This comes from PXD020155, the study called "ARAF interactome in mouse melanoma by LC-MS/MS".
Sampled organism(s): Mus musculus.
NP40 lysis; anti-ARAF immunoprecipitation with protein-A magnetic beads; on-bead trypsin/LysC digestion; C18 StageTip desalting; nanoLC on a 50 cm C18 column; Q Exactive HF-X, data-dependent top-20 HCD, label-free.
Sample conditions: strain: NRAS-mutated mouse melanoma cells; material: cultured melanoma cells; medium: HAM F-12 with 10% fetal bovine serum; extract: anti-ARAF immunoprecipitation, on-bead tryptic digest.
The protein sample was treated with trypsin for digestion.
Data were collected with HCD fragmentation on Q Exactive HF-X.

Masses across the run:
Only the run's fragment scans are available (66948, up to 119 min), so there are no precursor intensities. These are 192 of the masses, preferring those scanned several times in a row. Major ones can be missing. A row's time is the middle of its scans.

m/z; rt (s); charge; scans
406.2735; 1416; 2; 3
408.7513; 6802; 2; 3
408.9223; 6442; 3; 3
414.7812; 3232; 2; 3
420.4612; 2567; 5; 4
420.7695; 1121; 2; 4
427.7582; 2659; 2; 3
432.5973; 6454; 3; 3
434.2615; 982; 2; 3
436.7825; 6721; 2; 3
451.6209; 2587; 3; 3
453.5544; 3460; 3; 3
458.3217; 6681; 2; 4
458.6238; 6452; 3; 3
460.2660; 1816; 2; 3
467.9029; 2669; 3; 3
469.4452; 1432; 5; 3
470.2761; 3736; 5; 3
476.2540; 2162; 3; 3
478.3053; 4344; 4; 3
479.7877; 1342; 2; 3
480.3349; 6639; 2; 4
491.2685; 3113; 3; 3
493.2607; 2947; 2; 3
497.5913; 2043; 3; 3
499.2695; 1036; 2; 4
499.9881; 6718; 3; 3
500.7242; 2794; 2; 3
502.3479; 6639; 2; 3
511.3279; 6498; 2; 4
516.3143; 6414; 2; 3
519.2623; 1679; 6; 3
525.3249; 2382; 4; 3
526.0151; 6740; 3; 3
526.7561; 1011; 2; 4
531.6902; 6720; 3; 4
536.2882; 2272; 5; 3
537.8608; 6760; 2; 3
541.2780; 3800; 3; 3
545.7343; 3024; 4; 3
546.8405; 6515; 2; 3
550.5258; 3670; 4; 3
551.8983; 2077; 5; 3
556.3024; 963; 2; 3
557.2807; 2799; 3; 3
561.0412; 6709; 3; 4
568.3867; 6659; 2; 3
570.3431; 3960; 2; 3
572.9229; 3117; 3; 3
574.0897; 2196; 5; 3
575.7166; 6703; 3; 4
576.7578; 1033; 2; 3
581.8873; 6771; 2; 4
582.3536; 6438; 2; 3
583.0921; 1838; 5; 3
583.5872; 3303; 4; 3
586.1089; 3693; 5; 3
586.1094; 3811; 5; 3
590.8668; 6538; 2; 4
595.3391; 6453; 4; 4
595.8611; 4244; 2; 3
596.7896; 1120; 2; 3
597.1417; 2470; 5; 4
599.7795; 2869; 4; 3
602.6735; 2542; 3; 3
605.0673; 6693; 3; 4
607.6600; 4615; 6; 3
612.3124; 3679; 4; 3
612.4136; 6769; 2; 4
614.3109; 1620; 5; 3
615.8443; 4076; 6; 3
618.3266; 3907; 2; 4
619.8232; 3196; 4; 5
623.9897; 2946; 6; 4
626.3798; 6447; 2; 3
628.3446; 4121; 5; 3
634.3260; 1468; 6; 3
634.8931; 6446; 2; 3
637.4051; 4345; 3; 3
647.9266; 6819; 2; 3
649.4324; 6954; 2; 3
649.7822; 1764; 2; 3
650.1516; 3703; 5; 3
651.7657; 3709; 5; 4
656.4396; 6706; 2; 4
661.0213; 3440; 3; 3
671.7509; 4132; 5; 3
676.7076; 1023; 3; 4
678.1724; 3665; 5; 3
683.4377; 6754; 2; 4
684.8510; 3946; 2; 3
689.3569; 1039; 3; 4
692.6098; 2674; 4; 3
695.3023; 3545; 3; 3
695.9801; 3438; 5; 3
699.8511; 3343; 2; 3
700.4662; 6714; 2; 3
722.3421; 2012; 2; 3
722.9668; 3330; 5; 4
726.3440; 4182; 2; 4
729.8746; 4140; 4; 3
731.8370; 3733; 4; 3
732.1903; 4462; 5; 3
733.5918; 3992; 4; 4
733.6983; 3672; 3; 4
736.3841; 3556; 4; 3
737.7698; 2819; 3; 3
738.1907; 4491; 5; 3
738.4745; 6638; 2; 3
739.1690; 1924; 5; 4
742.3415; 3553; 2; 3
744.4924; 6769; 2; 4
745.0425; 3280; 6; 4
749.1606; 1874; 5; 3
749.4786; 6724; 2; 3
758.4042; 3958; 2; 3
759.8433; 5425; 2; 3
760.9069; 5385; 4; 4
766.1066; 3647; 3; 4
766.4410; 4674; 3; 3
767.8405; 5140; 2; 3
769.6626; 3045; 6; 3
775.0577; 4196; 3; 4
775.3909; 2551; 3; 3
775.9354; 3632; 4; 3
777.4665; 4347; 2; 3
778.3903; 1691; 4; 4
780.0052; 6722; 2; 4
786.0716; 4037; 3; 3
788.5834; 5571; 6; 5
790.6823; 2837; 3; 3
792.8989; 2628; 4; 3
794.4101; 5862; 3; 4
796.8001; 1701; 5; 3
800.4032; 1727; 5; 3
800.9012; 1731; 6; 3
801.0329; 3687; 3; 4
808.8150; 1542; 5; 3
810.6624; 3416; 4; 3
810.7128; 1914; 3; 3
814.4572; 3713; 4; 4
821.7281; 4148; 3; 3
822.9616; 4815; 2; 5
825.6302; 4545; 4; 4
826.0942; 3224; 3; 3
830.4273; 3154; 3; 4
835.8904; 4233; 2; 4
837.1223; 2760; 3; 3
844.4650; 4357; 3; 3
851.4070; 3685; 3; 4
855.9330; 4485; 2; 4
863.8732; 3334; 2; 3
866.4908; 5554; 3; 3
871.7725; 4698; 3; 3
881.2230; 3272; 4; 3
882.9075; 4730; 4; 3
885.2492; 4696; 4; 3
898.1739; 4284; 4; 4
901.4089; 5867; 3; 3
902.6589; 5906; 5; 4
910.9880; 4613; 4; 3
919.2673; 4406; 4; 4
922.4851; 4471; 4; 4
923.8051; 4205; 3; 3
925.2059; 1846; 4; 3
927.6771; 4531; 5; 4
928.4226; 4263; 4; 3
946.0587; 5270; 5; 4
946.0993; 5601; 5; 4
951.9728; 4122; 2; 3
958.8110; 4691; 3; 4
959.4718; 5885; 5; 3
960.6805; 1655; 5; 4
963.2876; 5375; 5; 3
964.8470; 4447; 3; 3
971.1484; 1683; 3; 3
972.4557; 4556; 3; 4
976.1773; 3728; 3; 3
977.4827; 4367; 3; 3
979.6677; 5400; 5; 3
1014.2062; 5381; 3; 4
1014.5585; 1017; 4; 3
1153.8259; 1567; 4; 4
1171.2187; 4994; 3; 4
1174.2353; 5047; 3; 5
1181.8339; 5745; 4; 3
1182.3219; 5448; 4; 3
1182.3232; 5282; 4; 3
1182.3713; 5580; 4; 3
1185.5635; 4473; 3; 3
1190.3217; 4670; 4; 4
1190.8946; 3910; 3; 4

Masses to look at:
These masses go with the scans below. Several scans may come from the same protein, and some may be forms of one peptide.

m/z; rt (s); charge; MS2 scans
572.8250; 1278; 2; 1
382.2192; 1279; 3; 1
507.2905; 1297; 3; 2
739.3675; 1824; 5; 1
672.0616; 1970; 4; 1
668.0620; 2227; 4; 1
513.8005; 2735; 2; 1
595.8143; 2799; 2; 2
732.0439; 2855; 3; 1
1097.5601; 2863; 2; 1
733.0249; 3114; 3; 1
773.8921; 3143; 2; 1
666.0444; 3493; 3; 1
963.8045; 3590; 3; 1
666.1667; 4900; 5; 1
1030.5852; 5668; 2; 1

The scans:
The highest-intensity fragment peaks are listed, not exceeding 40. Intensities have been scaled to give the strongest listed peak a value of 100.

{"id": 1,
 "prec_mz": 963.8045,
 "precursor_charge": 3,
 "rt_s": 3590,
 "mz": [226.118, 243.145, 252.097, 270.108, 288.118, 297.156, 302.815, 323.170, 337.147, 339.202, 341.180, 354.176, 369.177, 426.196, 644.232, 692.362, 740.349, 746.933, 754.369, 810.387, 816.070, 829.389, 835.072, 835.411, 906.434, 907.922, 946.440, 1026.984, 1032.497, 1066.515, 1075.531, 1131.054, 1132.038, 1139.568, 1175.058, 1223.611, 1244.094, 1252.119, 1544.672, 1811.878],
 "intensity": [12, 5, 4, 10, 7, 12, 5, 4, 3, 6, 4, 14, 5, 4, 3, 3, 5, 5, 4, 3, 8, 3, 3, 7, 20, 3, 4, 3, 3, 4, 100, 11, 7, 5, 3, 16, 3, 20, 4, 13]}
Interpreted peaks: no ion series assigned
Suggested sequence: none found

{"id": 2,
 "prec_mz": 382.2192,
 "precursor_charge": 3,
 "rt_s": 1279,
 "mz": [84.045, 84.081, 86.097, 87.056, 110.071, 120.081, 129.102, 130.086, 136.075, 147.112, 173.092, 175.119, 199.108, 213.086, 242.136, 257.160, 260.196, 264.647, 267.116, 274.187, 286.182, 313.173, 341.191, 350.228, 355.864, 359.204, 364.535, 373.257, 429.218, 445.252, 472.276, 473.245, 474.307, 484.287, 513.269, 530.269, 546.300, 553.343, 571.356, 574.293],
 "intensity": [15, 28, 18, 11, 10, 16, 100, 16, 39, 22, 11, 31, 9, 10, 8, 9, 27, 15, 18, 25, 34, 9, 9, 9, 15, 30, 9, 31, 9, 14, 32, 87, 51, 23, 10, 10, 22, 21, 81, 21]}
Interpreted peaks: 175.12: y1; 274.19: y2; 373.26: y3; 474.31: y4; 571.36: y5; 286.18: y5(2+); 359.20: b3; 473.25: b4; 574.29: b5; 257.16: y2-NH3; 553.34: y5-H2O; 341.19: b3-H2O; 445.25: a4; 546.30: a5; 199.11: internal TP; 87.06: immonium N
Suggested sequence: RTTNTPTVVR - 99%

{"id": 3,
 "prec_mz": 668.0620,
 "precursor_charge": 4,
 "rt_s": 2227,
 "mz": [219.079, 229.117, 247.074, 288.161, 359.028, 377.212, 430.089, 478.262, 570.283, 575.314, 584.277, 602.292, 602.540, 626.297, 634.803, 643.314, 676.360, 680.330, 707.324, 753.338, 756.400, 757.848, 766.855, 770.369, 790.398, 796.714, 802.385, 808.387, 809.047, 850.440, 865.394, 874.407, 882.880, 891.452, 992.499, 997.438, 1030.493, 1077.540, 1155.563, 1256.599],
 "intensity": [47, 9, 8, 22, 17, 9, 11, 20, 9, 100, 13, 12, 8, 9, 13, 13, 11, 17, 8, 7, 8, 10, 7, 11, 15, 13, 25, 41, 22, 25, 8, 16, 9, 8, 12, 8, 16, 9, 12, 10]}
Interpreted peaks: 377.21: y3; 478.26: y4; 575.31: y5; 288.16: y5(2+); 676.36: y6; 790.40: y7; 891.45: y8; 992.50: y9; 1155.56: y10; 1256.60: y11; 808.39: y21(3+); 247.07: b2; 757.85: b13(2+); 997.44: b17(2+); 865.39: b8-H2O; 219.08: a2
Suggested sequence: DMPTGRQPETYHTYTTNTPTTTR - 90%

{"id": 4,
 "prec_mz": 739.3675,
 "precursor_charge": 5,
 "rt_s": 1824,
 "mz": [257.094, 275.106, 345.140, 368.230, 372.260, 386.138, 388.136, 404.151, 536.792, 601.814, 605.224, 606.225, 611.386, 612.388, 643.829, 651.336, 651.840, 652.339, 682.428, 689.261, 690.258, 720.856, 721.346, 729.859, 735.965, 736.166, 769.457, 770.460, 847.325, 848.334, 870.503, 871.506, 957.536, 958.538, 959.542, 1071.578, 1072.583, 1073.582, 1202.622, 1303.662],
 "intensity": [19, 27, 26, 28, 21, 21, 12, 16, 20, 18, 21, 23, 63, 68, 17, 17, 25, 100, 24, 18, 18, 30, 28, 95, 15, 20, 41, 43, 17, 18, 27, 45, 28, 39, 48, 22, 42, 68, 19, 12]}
Interpreted peaks: no ion series assigned
Suggested sequence: none found

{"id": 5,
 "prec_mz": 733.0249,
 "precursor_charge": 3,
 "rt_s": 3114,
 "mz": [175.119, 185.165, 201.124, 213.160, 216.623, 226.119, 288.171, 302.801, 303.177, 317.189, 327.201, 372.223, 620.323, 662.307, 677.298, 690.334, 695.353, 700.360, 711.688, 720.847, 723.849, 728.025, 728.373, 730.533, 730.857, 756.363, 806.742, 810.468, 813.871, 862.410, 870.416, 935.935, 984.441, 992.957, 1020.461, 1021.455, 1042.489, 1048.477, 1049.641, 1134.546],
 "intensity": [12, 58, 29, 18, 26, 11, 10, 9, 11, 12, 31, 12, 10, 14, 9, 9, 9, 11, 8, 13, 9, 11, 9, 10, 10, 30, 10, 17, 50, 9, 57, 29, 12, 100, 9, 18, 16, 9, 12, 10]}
Interpreted peaks: 175.12: y1; 303.18: y2; 677.30: y5; 720.85: y11(2+); 756.36: y12(2+); 813.87: y13(2+); 870.42: y14(2+); 935.94: y15(2+); 992.96: y16(2+); 1042.49: y17(2+); 213.16: b2; 327.20: b3; 662.31: y10-H2O(2+); 984.44: y16-NH3(2+); 185.17: a2
Suggested sequence: LVNMLDAVRENQHNMEQR - 99%

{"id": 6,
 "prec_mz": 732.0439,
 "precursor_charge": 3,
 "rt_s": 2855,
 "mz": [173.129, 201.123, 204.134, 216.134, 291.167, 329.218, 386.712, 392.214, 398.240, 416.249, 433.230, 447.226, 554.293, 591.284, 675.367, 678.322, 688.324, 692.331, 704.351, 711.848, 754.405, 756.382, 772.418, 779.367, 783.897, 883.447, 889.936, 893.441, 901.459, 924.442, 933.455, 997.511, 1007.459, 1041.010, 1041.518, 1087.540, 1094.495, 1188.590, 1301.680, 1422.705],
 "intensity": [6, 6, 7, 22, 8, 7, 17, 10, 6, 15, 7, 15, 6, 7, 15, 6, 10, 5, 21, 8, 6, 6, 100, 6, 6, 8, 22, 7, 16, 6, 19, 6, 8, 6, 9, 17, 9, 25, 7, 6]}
Interpreted peaks: 204.13: y2; 291.17: y3; 392.21: y4; 675.37: y7; 772.42: y8; 386.71: y8(2+); 901.46: y9; 1087.54: y10; 1188.59: y11; 1301.68: y12; 783.90: y15(2+); 889.94: y17(2+); 933.46: y18(2+); 997.51: y19(2+); 1041.01: y20(2+); 201.12: b2; 329.22: b3; 416.25: b4; 756.38: b8; 893.44: b9; 447.23: b9(2+); 554.29: b11(2+); 1422.71: b13; 711.85: b13(2+); 754.41: y8-H2O; 883.45: y9-H2O; 924.44: y18-H2O(2+); 398.24: b4-H2O; 173.13: a2; 216.13: internal SK; 591.28: internal PDGAHL; 1041.52: y20(2+) isotope
Suggested sequence: ISKSPDGAHLTWEPPSVTSGK - 99%

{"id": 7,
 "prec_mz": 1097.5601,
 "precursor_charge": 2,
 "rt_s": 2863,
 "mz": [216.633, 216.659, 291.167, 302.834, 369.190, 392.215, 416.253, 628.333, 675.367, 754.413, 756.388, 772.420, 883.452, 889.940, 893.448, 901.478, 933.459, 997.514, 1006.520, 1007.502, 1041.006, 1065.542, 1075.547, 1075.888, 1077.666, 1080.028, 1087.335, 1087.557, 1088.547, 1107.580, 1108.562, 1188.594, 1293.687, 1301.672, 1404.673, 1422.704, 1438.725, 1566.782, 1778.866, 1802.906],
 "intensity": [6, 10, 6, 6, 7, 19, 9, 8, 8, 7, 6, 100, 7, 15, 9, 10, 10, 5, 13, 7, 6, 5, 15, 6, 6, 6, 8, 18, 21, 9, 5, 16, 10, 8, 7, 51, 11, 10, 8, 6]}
Same neutral mass as scan 6, at another charge and at about the same time. Recurring here: that scan's y9, y10, y11, y12, y17(2+), y18(2+), y19(2+) and y20(2+).
Interpreted peaks: 291.17: y3; 392.22: y4; 675.37: y7; 772.42: y8; 901.48: y9; 1087.56: y10; 1188.59: y11; 1301.67: y12; 1438.73: y13; 1566.78: y15; 1778.87: y17; 889.94: y17(2+); 933.46: y18(2+); 997.51: y19(2+); 1041.01: y20(2+); 416.25: b4; 628.33: b6; 756.39: b8; 893.45: b9; 1006.52: b10; 1107.58: b11; 1422.70: b13; 1802.91: b17; 754.41: y8-H2O; 883.45: y9-H2O; 1404.67: b13-H2O; 1088.55: precursor-H2O(2+)
Suggested sequence: ISKSPDGAHLTWEPPSVTSGK - 99%

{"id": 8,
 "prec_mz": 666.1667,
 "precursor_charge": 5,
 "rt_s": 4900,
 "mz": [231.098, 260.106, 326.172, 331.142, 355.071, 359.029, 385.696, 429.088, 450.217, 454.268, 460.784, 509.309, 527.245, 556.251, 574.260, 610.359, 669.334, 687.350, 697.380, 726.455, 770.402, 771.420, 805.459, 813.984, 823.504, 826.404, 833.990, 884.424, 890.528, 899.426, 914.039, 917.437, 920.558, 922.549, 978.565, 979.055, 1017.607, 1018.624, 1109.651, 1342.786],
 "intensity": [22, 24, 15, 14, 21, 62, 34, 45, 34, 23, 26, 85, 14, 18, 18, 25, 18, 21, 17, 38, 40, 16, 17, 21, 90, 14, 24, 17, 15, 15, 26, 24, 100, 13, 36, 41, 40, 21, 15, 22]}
Interpreted peaks: 726.46: y7; 823.50: y8; 920.56: y9; 460.78: y9(2+); 1017.61: y10; 509.31: y10(2+); 1342.79: y13; 813.98: y16(2+); 914.04: y18(2+); 978.57: y19(2+); 260.11: b2; 331.14: b3; 574.26: b6; 687.35: b7; 917.44: b9; 805.46: y16-NH3(2+); 556.25: b6-H2O; 669.33: b7-H2O; 899.43: b9-H2O; 231.10: internal TE; 326.17: internal PDL; 454.27: internal KPDL
Suggested sequence: MQAAATLTEVANGIESLGVKPDLPPPPSKAPVK - 90%

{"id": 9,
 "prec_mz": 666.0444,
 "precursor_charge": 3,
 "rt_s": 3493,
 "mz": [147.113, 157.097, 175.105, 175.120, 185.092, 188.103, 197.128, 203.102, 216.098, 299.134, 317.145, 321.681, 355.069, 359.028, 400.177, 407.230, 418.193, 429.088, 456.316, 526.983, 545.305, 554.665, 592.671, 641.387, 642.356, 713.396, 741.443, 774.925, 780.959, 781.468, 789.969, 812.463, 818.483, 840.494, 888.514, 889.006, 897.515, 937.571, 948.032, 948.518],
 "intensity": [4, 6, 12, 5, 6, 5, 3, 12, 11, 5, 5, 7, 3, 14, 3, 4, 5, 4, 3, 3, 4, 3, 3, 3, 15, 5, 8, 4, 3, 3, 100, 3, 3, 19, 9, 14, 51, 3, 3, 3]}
Interpreted peaks: 175.12: y1; 545.31: y5; 642.36: y6; 321.68: y6(2+); 713.40: y7; 812.46: y8; 641.39: y12(2+); 741.44: y14(2+); 789.97: y15(2+); 840.49: y16(2+); 897.52: y17(2+); 948.03: y18(2+); 203.10: b2; 317.15: b3; 418.19: b4; 780.96: y15-H2O(2+); 888.51: y17-H2O(2+); 889.01: y17-NH3(2+); 185.09: b2-H2O; 299.13: b3-H2O; 400.18: b4-H2O; 175.11: a2; 188.10: internal TN-CO; 216.10: internal TN; 781.47: y15-H2O(2+) isotope
Suggested sequence: TTNTPTVVRITVAPGALER - 99%

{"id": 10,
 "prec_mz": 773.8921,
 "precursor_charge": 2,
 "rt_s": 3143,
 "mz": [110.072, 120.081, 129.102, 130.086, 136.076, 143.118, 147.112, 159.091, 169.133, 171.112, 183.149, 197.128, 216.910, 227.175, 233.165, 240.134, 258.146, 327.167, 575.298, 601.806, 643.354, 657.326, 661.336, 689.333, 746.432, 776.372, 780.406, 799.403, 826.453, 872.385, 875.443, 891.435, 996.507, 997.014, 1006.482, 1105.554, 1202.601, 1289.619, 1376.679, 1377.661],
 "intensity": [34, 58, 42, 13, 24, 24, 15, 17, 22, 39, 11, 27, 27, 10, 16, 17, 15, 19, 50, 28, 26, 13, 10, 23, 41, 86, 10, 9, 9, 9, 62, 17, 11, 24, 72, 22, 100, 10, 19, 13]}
Interpreted peaks: 575.30: y5; 689.33: y6; 776.37: y7; 875.44: y8; 1006.48: y9; 1105.55: y10; 1202.60: y11; 601.81: y11(2+); 1289.62: y12; 1376.68: y13; 171.11: b2; 258.15: b3; 240.13: b3-H2O; 327.17: b4-H2O; 143.12: a2; 169.13: internal PV-CO; 197.13: internal PV
Suggested sequence: VASSPVMVSNPATRM - 99%

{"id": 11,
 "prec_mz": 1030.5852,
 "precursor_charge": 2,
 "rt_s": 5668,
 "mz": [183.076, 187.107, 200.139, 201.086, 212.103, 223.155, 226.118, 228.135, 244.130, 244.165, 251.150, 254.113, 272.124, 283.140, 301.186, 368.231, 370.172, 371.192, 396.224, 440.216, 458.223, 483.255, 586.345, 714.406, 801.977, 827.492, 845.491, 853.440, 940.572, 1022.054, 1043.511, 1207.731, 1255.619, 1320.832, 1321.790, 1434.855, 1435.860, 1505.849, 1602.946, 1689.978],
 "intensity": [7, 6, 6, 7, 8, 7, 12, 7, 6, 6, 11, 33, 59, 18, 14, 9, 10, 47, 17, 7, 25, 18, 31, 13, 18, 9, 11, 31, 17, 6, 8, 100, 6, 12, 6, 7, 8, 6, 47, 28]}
Interpreted peaks: 586.35: y4; 714.41: y5; 827.49: y6; 940.57: y7; 1207.73: y10; 1434.86: y12; 1602.95: y14; 801.98: y14(2+); 1689.98: y15; 845.49: y15(2+); 201.09: b2; 272.12: b3; 371.19: b4; 458.22: b5; 853.44: b9; 183.08: b2-H2O; 254.11: b3-H2O; 440.22: b5-H2O; 244.13: a3; 187.11: internal VS; 200.14: internal NL-CO; 226.12: internal QP; 228.14: internal NL; 283.14: internal PAN; 370.17: internal SPAN; 396.22: internal PANL; 1435.86: y12 isotope
Suggested sequence: [Acetyl]-ASAVSPANLPAVLLQPRWK - 99%

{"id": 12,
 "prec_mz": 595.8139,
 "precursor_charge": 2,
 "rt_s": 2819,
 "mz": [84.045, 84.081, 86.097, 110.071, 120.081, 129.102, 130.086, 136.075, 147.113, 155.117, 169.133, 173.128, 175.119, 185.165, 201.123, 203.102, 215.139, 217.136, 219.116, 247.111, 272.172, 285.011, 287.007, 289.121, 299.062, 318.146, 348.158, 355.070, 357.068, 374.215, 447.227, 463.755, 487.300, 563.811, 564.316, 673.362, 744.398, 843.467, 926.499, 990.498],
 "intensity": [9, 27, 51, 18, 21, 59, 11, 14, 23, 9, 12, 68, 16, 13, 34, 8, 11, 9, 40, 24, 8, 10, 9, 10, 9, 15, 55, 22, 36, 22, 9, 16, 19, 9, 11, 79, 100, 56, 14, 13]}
Interpreted peaks: 175.12: y1; 374.22: y4; 487.30: y5; 673.36: y7; 744.40: y8; 843.47: y9; 990.50: y10; 201.12: b2; 348.16: b3; 447.23: b4; 926.50: y10-CH4SO; 173.13: a2; 563.81: precursor-CH4SO(2+); 219.12: internal M[Oxidation]V-CO; 247.11: internal M[Oxidation]V; 318.15: internal M[Oxidation]VA; 84.05: immonium E-H2O; 86.10: immonium L/I; 564.32: precursor-CH4SO(2+) isotope
Suggested sequence: SIM[Oxidation]VAGELGAAR - 99%

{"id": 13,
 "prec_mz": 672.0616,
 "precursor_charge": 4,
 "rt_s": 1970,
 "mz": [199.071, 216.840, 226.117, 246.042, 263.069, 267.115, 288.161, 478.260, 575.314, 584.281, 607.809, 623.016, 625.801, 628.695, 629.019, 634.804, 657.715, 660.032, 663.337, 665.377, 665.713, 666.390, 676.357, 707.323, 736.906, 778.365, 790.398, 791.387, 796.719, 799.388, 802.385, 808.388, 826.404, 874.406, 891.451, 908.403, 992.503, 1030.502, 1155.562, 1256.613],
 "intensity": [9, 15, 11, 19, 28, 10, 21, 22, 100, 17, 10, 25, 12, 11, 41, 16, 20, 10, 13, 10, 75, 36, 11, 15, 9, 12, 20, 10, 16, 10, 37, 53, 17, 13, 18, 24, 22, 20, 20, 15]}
Relative to scan 3, this peptide measures about 16.00 Da heavier. Shared peaks include that scan's y5(2+), y6, y7, y8, y9, y10, y11 and y21(3+). Moved by the same mass: scan 3's b2 to 263.07.
Interpreted peaks: 478.26: y4; 575.31: y5; 288.16: y5(2+); 676.36: y6; 790.40: y7; 891.45: y8; 992.50: y9; 1155.56: y10; 1256.61: y11; 808.39: y21(3+); 263.07: b2; 199.07: b2-CH4SO
Suggested sequence: DM[Oxidation]PTGRQPETYHTYTTNTPTTTR - 90%

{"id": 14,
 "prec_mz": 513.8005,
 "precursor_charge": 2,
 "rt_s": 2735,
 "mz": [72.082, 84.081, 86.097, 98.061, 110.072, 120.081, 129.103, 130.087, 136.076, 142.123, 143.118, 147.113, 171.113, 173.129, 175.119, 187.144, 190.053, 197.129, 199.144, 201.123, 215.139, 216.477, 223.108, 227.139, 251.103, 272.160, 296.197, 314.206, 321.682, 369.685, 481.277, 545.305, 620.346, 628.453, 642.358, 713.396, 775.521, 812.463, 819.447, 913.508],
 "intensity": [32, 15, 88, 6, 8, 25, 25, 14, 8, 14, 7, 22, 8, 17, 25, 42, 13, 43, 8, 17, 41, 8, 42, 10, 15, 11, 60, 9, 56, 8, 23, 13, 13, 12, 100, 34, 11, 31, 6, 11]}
Against scan 9, the neutral mass is about 969.52 Da lighter. Recurring here: scan 9's y1, y5, y6, y6(2+), y7 and y8.
Interpreted peaks: 175.12: y1; 545.31: y5; 642.36: y6; 321.68: y6(2+); 713.40: y7; 812.46: y8; 913.51: y9; 215.14: b2; 314.21: b3; 197.13: b2-H2O; 296.20: b3-H2O; 187.14: a2; 143.12: internal VA-CO; 171.11: internal VA; 173.13: internal TV-CO; 201.12: internal TV; 272.16: internal TVA; 72.08: immonium V; 86.10: immonium L/I
Suggested sequence: ITVAPGALER - 99%

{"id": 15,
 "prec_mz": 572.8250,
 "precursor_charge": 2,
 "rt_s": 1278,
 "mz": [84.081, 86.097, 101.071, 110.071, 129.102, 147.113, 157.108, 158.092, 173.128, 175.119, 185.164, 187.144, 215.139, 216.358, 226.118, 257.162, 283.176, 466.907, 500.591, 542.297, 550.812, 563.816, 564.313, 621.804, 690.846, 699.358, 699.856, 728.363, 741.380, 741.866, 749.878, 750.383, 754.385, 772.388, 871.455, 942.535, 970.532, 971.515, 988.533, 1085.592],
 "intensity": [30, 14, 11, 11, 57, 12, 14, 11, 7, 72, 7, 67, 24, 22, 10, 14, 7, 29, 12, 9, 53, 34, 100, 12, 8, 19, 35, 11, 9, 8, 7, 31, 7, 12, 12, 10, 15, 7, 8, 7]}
Interpreted peaks: 175.12: y1; 988.53: y9; 772.39: b7; 871.46: b8; 970.53: b9; 157.11: y1-H2O; 158.09: y1-NH3; 257.16: y2-NH3; 971.52: y9-NH3; 754.39: b7-H2O; 563.82: precursor-H2O(2+); 564.31: precursor-NH3(2+)
Suggested sequence: RTTNTPTVVR - 90%

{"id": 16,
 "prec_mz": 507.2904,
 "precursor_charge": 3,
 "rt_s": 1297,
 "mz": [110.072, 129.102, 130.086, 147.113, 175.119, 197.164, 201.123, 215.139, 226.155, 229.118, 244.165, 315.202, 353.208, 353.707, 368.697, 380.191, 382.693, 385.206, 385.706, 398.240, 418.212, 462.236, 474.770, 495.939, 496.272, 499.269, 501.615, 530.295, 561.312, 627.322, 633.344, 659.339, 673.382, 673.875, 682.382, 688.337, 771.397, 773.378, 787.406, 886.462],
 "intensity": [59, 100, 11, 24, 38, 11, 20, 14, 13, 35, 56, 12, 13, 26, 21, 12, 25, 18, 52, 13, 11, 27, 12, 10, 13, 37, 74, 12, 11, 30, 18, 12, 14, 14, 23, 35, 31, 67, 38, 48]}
Interpreted peaks: 175.12: y1; 561.31: y9(2+); 682.38: y11(2+); 627.32: b5; 382.69: b6(2+); 418.21: b7(2+); 673.38: b11(2+); 673.88: y11-NH3(2+); 501.62: precursor-NH3(3+); 110.07: immonium H
Suggested sequence: RLENNHAQLLRR - 99%
Apparently also in the isolation window: KLNESQAPK, charge 2, m/z 507.78; its peaks: 147.11: y1; 244.17: y2; 315.20: y3; 530.30: y5; 659.34: y6; 771.40: b7; 773.38: y7; 886.46: y8

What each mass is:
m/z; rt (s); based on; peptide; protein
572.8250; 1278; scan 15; RTTNTPTVVR; Hcfc1
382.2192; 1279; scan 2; RTTNTPTVVR; Hcfc1
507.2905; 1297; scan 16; RLENNHAQLLRR; Cavin2
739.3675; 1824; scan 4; unknown; -
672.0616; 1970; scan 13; DM[Oxidation]PTGRQPETYHTYTTNTPTTTR; Hcfc1
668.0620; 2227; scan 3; DMPTGRQPETYHTYTTNTPTTTR; Hcfc1
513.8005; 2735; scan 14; ITVAPGALER; Hcfc1
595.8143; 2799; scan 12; SIM[Oxidation]VAGELGAAR; Hcfc1
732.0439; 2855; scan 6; ISKSPDGAHLTWEPPSVTSGK; Hcfc1
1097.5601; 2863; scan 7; ISKSPDGAHLTWEPPSVTSGK; Hcfc1
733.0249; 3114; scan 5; LVNMLDAVRENQHNMEQR; Cavin2
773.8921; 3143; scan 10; VASSPVMVSNPATRM; Hcfc1
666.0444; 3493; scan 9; TTNTPTVVRITVAPGALER; Hcfc1
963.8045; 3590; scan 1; unknown; -
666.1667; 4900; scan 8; MQAAATLTEVANGIESLGVKPDLPPPPSKAPVK; Hcfc1
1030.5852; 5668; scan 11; [Acetyl]-ASAVSPANLPAVLLQPRWK; Hcfc1

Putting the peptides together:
- Scans 2, 3, 6, 7, 8, 9, 10, 11, 12, 13, 14 and 15: 9 peptides of Host cell factor 1 (Hcfc1, Q61191). These scans cover residues 2-20, 595-609, 1137-1156, 1226-1260, 1785-1817 and 1909-1929 of its 2045 residues.
- Scans 5 and 16: 2 peptides of Caveolae-associated protein 2 (Cavin2, Q63918). These scans cover residues 65-82 and 141-152 of its 418 residues.